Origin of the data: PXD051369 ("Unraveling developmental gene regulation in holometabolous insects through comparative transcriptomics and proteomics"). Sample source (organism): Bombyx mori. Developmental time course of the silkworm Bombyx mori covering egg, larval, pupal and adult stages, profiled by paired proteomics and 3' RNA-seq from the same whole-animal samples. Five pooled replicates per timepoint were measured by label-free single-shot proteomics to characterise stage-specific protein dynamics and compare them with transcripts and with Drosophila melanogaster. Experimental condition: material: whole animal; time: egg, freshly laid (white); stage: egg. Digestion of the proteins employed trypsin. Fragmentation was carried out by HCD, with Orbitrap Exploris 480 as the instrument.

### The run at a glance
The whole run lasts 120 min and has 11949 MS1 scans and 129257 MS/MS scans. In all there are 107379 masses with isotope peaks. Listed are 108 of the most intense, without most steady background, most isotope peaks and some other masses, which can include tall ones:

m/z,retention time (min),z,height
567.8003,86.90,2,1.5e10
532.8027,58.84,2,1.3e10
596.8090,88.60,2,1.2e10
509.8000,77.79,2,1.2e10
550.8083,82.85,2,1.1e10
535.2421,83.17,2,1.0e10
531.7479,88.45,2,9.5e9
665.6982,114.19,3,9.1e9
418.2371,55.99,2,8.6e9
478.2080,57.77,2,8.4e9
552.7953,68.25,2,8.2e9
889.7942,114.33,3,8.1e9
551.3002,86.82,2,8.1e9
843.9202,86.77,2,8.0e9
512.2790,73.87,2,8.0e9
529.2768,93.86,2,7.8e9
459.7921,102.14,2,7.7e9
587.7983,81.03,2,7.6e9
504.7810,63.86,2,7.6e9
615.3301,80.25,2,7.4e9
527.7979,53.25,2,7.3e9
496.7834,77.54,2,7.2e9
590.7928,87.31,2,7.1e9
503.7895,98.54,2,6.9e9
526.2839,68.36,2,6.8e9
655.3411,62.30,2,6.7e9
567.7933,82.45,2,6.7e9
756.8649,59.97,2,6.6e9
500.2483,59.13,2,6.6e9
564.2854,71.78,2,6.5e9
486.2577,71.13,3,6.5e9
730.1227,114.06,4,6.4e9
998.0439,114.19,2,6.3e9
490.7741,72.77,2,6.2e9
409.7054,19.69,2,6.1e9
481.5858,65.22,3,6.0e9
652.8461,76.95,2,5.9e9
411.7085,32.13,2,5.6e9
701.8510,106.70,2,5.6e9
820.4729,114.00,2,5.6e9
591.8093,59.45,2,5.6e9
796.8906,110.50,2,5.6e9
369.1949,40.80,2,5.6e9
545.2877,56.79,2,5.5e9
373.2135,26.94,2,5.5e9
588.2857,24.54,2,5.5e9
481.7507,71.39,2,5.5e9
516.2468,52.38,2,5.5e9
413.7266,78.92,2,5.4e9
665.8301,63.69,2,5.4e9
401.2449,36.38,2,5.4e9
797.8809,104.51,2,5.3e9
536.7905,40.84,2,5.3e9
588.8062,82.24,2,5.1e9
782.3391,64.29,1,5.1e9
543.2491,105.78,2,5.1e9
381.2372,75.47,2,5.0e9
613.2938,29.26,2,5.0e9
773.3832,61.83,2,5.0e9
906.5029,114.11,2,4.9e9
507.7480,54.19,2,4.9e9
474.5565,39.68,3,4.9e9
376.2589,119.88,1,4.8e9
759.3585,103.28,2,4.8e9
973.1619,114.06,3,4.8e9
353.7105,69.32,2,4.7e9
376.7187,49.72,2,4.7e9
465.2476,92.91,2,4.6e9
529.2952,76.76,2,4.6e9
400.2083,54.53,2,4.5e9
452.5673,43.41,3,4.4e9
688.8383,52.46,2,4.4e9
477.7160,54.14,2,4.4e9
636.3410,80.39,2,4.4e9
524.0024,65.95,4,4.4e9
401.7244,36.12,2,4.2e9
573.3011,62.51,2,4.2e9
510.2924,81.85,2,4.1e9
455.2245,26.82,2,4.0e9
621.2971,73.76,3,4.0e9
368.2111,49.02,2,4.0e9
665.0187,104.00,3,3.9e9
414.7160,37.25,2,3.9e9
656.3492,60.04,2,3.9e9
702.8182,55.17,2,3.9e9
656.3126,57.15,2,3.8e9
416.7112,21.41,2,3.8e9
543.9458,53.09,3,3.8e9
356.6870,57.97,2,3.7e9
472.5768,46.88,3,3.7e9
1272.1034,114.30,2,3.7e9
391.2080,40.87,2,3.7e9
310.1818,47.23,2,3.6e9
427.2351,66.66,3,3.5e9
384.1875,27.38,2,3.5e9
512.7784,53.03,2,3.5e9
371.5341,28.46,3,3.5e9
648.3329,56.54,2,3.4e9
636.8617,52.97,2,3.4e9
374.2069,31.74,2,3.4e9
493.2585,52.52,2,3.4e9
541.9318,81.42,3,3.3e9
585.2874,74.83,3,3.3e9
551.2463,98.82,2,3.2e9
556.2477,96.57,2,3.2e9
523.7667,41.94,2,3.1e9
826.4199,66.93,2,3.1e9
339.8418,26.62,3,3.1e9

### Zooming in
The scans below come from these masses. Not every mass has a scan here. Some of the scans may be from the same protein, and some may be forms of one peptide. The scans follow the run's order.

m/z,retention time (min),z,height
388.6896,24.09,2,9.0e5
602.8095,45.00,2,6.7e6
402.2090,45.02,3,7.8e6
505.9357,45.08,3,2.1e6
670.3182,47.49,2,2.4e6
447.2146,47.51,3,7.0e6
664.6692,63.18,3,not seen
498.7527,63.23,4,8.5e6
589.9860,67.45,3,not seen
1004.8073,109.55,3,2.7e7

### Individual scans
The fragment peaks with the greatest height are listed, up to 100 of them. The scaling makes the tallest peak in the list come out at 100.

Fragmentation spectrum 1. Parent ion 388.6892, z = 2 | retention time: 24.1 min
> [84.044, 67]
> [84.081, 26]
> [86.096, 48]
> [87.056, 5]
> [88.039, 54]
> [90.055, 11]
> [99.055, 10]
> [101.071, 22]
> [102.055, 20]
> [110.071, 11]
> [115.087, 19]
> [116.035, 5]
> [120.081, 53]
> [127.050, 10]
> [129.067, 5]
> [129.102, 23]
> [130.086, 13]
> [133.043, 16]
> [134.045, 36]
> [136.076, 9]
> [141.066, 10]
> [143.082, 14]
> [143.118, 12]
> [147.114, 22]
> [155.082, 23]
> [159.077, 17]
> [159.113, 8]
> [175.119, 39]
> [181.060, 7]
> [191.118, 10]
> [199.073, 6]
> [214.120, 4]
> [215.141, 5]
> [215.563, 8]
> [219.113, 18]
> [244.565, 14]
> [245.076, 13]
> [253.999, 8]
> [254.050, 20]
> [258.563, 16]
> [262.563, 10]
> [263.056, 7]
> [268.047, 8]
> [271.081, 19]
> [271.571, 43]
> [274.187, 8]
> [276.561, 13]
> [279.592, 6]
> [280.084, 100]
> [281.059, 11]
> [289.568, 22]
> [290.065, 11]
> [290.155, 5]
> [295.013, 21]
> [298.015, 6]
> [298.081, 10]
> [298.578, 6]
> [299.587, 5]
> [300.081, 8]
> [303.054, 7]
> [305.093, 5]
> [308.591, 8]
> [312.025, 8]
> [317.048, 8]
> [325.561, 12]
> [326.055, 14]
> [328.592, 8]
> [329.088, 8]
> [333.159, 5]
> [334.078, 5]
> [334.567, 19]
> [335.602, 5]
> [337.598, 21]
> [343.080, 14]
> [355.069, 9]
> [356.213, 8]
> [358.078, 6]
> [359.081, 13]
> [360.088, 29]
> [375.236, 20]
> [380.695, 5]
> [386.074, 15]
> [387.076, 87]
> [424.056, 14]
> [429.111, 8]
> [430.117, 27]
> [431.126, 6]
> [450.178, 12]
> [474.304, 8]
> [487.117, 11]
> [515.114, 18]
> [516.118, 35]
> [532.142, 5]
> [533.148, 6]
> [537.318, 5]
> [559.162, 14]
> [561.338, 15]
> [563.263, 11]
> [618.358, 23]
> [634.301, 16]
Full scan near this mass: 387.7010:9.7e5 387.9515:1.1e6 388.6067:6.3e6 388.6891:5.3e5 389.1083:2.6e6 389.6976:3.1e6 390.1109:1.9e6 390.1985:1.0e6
Explained peaks: 175.119 y1, 450.178 y3, 563.263 y4, 634.301 y5, 143.082 b2, 214.120 b3, 115.087 a2, 86.096 Imm-L/I, 88.039 Imm-D, 133.043 Imm-C(cam)
Assignment: AAALC[+57.0215]DR 90%
Source protein: Serine/threonine-protein phosphatase 2A 55 kDa regulatory subunit B (A0A8R2HT93)

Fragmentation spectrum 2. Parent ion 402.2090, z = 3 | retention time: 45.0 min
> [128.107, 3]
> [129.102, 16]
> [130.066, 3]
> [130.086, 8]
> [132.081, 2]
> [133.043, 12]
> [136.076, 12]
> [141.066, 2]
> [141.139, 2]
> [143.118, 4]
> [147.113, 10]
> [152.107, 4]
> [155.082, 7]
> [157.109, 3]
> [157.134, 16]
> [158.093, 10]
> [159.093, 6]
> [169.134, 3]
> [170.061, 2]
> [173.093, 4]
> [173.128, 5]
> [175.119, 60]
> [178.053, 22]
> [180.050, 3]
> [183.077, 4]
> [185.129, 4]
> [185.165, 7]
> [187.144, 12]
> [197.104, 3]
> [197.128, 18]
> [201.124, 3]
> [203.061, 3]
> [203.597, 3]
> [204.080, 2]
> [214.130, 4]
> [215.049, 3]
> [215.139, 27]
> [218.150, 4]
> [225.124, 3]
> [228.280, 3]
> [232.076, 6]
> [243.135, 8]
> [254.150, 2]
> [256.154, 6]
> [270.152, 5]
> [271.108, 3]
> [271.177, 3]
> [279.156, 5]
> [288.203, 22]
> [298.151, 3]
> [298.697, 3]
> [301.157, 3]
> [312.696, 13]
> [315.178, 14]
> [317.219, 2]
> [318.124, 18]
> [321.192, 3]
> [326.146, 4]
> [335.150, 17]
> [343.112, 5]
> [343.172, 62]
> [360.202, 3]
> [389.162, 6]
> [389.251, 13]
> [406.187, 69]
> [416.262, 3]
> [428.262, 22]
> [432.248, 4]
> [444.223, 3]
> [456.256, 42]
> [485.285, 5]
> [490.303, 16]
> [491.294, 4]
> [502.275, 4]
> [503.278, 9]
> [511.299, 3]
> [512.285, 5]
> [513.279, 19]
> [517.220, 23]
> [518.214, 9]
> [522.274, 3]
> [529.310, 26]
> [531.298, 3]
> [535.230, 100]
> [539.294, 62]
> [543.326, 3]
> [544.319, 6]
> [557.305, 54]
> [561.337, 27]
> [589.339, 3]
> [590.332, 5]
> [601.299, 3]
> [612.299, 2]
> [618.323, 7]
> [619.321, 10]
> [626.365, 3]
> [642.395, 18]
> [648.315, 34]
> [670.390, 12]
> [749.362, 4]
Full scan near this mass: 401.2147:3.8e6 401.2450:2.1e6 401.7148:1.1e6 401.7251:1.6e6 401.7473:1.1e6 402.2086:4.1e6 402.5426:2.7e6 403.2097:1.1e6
Explained peaks: 175.119 y1, 335.150 y2, 406.187 y3, 203.597 y3++, 535.230 y4, 648.315 y5, 749.362 y6, 214.130 b2, 343.172 b3, 456.256 b4, 557.305 b5, 279.156 b5++, 670.390 b6, 157.109 y1-H2O, 158.093 y1-NH3, 318.124 y2-NH3, 389.162 y3-NH3, 517.220 y4-H2O, 197.104 b2-NH3, 326.146 b3-NH3, 539.294 b5-H2O, 270.152 b5-H2O++, 315.178 a3, 428.262 a4, 529.310 a5, 642.395 a6, 187.144 int LT-CO, 197.128 int LT-H2O, 204.080 int AC[+57.0215]-CO, 215.139 int LT, 225.124 int EL-H2O, 232.076 int AC[+57.0215], 243.135 int EL, 133.043 Imm-C(cam)
Assignment: RGELTLEAC[+57.0215]R 99%
Source protein: Serine/threonine-protein phosphatase 2A 55 kDa regulatory subunit B (A0A8R2HT93)

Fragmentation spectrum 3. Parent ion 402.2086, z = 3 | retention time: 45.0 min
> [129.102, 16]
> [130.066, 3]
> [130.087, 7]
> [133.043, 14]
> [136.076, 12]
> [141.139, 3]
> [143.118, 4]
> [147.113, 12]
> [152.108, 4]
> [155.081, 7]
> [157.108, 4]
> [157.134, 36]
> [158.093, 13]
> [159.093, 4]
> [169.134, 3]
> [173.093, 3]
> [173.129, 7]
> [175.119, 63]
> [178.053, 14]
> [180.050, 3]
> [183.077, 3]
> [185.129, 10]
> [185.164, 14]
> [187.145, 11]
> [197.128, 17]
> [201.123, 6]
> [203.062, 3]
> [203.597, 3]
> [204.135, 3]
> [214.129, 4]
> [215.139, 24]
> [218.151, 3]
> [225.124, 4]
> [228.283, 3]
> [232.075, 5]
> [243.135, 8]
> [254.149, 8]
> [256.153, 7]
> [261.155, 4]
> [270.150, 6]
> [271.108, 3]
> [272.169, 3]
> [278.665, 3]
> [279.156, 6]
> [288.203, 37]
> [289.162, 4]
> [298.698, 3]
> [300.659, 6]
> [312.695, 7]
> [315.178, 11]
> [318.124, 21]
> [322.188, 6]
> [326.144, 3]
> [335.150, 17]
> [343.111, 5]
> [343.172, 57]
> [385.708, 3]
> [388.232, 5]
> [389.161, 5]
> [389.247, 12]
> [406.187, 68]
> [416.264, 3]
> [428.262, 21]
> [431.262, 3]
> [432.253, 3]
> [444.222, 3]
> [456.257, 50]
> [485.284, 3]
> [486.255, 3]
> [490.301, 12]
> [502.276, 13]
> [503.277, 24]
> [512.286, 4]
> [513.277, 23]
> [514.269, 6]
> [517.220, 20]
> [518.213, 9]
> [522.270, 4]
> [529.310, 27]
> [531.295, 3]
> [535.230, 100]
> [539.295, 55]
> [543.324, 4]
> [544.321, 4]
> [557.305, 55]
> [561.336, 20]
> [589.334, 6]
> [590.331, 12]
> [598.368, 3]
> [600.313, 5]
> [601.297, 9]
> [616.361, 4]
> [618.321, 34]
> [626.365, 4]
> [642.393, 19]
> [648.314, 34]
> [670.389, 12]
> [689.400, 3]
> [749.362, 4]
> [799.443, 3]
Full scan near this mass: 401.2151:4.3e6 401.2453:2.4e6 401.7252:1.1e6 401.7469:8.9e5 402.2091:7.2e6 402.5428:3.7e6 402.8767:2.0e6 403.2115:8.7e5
The same precursor as scan 2 and at about the same time. The peaks in common include scan 2's b6, y1, y2, y3, y3++, y4, y5 and y6.
Explained peaks: 175.119 y1, 335.150 y2, 406.187 y3, 203.597 y3++, 535.230 y4, 648.314 y5, 749.362 y6, 214.129 b2, 343.172 b3, 456.257 b4, 557.305 b5, 279.156 b5++, 670.389 b6, 157.108 y1-H2O, 158.093 y1-NH3, 318.124 y2-NH3, 389.161 y3-NH3, 517.220 y4-H2O, 326.144 b3-NH3, 539.295 b5-H2O, 270.150 b5-H2O++, 315.178 a3, 428.262 a4, 529.310 a5, 642.393 a6, 187.145 int LT-CO, 197.128 int LT-H2O, 215.139 int LT, 225.124 int EL-H2O, 232.075 int AC[+57.0215], 243.135 int EL, 133.043 Imm-C(cam)
Assignment: RGELTLEAC[+57.0215]R 99%
Source protein: Serine/threonine-protein phosphatase 2A 55 kDa regulatory subunit B (A0A8R2HT93)

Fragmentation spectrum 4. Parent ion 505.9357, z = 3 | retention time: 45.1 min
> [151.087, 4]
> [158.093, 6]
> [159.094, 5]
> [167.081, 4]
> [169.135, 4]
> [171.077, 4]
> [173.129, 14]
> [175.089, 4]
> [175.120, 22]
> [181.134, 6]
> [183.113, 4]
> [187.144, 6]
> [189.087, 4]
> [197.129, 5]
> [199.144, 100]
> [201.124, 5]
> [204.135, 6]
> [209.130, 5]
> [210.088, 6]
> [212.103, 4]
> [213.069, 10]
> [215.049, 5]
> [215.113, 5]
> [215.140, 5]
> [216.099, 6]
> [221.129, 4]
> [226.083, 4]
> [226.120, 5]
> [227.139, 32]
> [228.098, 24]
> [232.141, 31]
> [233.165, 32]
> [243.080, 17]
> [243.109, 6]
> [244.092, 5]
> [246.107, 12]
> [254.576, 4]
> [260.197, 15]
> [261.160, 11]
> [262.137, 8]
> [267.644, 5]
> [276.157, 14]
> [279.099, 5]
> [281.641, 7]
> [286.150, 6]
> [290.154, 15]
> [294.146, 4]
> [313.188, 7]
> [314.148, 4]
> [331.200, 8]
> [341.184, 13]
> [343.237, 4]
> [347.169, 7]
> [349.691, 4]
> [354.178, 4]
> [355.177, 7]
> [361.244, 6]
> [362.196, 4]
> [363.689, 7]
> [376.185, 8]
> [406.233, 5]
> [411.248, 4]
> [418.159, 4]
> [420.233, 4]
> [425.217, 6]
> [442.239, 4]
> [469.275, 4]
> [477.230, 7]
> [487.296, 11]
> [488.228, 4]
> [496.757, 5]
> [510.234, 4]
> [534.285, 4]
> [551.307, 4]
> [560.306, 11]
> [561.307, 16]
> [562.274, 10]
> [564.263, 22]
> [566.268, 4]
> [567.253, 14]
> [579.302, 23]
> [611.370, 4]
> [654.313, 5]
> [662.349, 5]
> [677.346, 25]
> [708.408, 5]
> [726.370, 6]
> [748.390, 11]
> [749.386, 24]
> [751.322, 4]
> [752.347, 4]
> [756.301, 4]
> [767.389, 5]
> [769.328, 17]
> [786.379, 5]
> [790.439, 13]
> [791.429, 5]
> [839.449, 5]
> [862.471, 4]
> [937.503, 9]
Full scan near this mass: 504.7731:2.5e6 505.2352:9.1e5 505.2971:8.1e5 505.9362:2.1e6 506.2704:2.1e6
Explained peaks: 262.137 y2, 376.185 y3, 477.230 y4, 564.263 y5, 677.346 y6, 790.439 y7, 937.503 y8, 442.239 b4, 579.302 b5, 290.154 b5++, 726.370 b6, 363.689 b6++, 839.449 b7, 420.233 b7++, 226.120 b2-NH3, 354.178 b3-NH3, 425.217 b4-NH3, 562.274 b5-NH3, 281.641 b5-NH3++, 355.177 b6-NH3++, 551.307 a5, 314.148 int NQA, 418.159 int STND
Assignment: KNQAHFLLSTNDK 99%
Source protein: Serine/threonine-protein phosphatase 2A 55 kDa regulatory subunit B (A0A8R2HT93)

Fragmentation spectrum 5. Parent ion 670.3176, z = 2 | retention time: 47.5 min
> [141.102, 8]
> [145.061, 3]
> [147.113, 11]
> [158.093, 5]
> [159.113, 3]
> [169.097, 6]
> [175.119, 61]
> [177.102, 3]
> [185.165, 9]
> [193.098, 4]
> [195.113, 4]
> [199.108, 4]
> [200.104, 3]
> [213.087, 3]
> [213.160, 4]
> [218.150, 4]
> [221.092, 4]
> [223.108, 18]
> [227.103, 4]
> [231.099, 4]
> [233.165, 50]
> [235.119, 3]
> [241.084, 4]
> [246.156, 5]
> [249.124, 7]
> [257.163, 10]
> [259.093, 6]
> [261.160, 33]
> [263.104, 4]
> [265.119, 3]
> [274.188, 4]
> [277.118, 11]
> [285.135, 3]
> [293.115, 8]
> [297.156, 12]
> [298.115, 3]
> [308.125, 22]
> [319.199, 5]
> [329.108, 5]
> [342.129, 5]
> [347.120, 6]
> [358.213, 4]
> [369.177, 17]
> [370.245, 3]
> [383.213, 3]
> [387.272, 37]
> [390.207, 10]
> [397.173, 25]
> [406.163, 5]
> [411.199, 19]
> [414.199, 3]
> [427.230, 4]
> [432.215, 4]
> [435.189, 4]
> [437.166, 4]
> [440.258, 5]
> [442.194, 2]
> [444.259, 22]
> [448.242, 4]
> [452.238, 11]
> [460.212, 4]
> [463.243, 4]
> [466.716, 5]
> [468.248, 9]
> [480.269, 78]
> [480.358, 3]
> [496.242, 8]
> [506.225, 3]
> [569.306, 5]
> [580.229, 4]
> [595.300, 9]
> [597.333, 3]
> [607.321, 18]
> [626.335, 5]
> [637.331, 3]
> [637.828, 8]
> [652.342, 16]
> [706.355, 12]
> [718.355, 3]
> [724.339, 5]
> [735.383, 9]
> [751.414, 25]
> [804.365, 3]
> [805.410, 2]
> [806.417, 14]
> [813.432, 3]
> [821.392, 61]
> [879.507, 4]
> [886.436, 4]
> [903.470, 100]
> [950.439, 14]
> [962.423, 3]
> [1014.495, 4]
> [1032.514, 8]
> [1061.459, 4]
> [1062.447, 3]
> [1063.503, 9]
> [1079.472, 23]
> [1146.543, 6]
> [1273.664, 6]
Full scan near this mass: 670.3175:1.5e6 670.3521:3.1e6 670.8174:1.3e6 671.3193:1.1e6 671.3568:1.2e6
Explained peaks: 175.119 y1, 246.156 y2, 383.213 y3, 480.269 y4, 595.300 y5, 724.339 y6, 821.392 y7, 411.199 y7++, 950.439 y8, 1079.472 y9, 261.160 b2, 390.207 b3, 158.093 y1-NH3, 463.243 y4-NH3, 804.365 y7-NH3, 466.716 y8-H2O++, 1061.459 y9-H2O, 1062.447 y9-NH3, 233.165 a2, 342.129 int PED, 406.163 int FEE
Assignment: LFEEPEDPHAR 99%
Source protein: Serine/threonine-protein phosphatase 2A 55 kDa regulatory subunit B (A0A8R2HT93)

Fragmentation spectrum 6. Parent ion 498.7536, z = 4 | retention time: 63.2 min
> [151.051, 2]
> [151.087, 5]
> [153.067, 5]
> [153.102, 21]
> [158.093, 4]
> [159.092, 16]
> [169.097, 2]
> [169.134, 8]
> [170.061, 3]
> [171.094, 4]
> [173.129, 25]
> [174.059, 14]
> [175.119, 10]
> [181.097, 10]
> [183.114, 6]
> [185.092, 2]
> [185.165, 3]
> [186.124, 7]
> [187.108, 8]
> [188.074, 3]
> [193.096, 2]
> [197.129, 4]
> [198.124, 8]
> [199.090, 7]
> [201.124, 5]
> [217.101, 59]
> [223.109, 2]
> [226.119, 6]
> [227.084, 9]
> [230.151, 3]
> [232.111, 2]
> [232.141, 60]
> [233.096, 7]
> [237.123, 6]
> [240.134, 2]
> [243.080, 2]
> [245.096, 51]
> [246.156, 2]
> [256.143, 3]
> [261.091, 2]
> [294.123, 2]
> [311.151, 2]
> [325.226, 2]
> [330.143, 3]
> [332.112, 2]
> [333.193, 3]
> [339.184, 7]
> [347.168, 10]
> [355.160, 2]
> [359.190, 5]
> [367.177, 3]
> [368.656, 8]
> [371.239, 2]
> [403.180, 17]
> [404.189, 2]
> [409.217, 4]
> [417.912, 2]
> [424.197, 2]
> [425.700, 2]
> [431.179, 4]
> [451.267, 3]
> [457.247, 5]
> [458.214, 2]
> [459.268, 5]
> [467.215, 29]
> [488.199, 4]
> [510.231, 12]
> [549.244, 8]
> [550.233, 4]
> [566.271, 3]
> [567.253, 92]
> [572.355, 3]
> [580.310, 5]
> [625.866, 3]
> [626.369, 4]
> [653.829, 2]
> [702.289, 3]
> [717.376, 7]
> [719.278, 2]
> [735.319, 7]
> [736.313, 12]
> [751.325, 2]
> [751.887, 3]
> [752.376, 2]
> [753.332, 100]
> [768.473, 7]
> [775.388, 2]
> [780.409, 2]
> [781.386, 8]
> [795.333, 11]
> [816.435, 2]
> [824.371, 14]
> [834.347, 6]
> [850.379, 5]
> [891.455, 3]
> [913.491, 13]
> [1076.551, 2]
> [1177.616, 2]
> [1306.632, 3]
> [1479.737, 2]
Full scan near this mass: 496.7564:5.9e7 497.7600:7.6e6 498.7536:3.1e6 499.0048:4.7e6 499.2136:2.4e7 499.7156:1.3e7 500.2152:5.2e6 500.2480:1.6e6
Explained peaks: 175.119 y1, 451.267 y3, 580.310 y4, 717.376 y5, 359.190 y5++, 816.435 y6, 913.491 y7, 457.247 y7++, 1076.551 y8, 1177.616 y9, 1306.632 y10, 653.829 y10++, 751.887 y12++, 261.091 b2, 158.093 y1-NH3, 243.080 b2-H2O, 233.096 a2
Assignment: METKPVETYPVHEYLR 90%
Source protein: Serine/threonine-protein phosphatase 2A 55 kDa regulatory subunit B (A0A8R2HT93)

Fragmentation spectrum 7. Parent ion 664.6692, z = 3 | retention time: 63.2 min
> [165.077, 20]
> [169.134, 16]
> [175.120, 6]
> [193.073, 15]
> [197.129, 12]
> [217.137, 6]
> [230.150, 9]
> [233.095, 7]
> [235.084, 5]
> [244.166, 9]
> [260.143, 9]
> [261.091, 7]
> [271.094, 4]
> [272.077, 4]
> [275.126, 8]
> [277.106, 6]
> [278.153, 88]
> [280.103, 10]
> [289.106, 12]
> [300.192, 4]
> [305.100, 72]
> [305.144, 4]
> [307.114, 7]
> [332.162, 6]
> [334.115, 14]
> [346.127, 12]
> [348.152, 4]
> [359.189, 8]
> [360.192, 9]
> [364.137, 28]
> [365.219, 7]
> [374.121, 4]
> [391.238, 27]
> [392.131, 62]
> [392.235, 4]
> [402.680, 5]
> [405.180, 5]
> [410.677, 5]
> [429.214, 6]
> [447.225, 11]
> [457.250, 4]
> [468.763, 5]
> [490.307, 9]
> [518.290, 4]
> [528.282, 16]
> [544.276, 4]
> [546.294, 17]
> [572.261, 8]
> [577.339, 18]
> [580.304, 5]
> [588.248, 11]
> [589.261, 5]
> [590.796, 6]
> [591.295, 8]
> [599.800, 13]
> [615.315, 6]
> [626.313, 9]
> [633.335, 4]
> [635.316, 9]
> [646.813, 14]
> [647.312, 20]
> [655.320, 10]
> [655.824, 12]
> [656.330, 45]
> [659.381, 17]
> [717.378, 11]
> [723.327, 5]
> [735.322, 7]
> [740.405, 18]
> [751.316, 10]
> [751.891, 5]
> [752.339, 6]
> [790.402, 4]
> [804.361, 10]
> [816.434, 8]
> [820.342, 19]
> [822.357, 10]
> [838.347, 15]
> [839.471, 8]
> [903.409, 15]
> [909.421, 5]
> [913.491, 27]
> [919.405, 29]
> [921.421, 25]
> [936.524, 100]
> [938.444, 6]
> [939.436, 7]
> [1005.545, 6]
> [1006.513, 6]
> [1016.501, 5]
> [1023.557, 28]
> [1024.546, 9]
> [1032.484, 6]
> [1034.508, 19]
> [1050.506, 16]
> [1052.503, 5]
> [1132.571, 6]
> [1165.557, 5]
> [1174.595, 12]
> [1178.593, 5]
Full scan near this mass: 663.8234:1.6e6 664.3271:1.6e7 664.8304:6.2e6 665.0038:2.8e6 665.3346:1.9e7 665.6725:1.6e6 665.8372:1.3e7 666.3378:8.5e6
The same neutral mass as scan 6, at another charge and at about the same time. The peaks in common include that scan's y1, y4, y5, y5++, y6, y7, y7++ and y12++.
Explained peaks: 175.120 y1, 580.304 y4, 717.378 y5, 359.189 y5++, 816.434 y6, 913.491 y7, 457.250 y7++, 751.891 y12++, 261.091 b2, 233.095 a2
Assignment: METKPVETYPVHEYLR 90%
Source protein: Serine/threonine-protein phosphatase 2A 55 kDa regulatory subunit B (A0A8R2HT93)

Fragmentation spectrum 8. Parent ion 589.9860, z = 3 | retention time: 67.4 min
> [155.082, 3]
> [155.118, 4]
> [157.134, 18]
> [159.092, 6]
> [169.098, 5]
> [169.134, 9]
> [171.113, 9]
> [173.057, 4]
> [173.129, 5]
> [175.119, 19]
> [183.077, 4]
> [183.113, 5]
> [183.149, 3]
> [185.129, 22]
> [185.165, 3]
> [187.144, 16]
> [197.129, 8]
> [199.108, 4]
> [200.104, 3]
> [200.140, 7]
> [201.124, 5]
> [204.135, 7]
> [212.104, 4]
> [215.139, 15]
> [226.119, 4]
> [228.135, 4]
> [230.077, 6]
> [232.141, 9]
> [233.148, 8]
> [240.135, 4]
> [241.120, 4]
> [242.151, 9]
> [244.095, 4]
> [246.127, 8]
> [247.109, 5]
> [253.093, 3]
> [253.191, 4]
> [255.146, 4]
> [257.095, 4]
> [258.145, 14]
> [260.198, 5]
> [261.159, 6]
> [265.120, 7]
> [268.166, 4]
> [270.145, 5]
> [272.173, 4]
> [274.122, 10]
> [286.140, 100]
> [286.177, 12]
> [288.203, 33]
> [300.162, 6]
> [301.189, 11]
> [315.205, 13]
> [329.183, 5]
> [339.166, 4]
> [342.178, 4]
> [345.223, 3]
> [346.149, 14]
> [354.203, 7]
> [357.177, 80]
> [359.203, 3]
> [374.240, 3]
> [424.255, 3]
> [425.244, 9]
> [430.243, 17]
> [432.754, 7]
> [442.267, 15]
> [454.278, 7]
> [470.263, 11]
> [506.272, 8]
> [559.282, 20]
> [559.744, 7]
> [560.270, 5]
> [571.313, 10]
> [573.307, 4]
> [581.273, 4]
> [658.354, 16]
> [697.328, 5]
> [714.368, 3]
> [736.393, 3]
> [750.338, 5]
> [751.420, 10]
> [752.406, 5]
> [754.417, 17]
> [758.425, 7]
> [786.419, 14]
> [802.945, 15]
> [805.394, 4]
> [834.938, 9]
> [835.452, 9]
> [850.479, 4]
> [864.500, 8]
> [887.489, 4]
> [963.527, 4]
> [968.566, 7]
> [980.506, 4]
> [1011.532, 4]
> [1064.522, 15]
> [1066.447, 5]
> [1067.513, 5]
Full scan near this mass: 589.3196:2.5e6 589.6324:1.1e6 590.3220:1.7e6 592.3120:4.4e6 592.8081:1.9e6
Explained peaks: 175.119 y1, 272.173 y2, 359.203 y3, 430.243 y4, 559.282 y5, 658.354 y6, 805.394 y7, 786.419 y14++, 834.938 y15++, 197.129 b2, 850.479 b8, 255.146 y2-NH3, 342.178 y3-NH3, 754.417 y14-CH4SO++, 802.945 y15-CH4SO++, 268.166 b5-H2O++, 169.134 a2
Assignment: VPTVRPAELM[+15.9949]VEASPR 99%
Source protein: Serine/threonine-protein phosphatase 2A 55 kDa regulatory subunit B (A0A8R2HT93)

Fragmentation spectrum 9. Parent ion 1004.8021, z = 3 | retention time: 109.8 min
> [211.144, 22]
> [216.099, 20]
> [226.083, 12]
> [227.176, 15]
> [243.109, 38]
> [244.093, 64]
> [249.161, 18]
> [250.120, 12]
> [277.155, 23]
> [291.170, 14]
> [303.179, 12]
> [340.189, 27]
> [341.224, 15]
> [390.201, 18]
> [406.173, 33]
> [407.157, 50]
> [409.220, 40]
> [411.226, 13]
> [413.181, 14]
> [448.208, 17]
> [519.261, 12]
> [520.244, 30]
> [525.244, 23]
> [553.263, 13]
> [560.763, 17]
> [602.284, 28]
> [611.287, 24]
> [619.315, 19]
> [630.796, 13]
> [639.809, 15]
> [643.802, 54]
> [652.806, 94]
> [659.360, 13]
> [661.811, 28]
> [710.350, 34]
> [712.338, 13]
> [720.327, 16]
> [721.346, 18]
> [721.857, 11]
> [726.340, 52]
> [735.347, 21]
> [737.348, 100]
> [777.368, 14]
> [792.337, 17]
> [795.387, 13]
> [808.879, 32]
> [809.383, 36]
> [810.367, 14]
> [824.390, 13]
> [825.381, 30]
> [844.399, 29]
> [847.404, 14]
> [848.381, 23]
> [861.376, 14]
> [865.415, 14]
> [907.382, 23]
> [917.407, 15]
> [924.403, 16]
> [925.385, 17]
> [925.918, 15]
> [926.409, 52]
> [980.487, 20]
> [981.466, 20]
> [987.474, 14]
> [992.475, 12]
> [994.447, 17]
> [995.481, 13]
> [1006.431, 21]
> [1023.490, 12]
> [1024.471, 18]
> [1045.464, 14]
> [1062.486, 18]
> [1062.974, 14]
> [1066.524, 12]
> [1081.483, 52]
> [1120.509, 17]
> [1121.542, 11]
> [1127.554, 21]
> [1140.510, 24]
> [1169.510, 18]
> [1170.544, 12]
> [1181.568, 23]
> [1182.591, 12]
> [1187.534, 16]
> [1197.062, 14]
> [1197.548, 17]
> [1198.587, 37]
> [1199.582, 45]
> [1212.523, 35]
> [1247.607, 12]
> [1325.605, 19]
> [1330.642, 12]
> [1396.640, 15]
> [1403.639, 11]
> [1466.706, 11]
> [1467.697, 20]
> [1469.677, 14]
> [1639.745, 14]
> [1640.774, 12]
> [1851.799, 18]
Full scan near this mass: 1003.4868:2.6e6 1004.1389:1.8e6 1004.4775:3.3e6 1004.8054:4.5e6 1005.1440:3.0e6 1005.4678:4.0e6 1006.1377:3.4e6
Explained peaks: none
Assignment: no confident match

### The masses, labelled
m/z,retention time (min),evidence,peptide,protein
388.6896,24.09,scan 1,AAALC[+57.0215]DR,Serine/threonine-protein phosphatase 2A 55 kDa regulatory subunit B (A0A8R2HT93)
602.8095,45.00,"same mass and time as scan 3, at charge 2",RGELTLEAC[+57.0215]R,Serine/threonine-protein phosphatase 2A 55 kDa regulatory subunit B (A0A8R2HT93)
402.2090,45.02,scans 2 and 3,RGELTLEAC[+57.0215]R,Serine/threonine-protein phosphatase 2A 55 kDa regulatory subunit B (A0A8R2HT93)
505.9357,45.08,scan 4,KNQAHFLLSTNDK,Serine/threonine-protein phosphatase 2A 55 kDa regulatory subunit B (A0A8R2HT93)
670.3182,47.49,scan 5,LFEEPEDPHAR,Serine/threonine-protein phosphatase 2A 55 kDa regulatory subunit B (A0A8R2HT93)
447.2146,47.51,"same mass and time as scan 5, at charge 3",LFEEPEDPHAR,Serine/threonine-protein phosphatase 2A 55 kDa regulatory subunit B (A0A8R2HT93)
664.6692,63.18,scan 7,METKPVETYPVHEYLR,Serine/threonine-protein phosphatase 2A 55 kDa regulatory subunit B (A0A8R2HT93)
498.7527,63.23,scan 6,METKPVETYPVHEYLR,Serine/threonine-protein phosphatase 2A 55 kDa regulatory subunit B (A0A8R2HT93)
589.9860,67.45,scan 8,VPTVRPAELM[+15.9949]VEASPR,Serine/threonine-protein phosphatase 2A 55 kDa regulatory subunit B (A0A8R2HT93)
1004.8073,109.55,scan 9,unknown,-

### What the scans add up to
- Scans 1, 2, 3, 4, 5, 6, 7 and 8: 6 peptides of Serine/threonine-protein phosphatase 2A 55 kDa regulatory subunit B (A0A8R2HT93). These scans cover residues 146-158, 195-210, 299-305, 309-319, 356-371 and 419-428 of its 492 residues.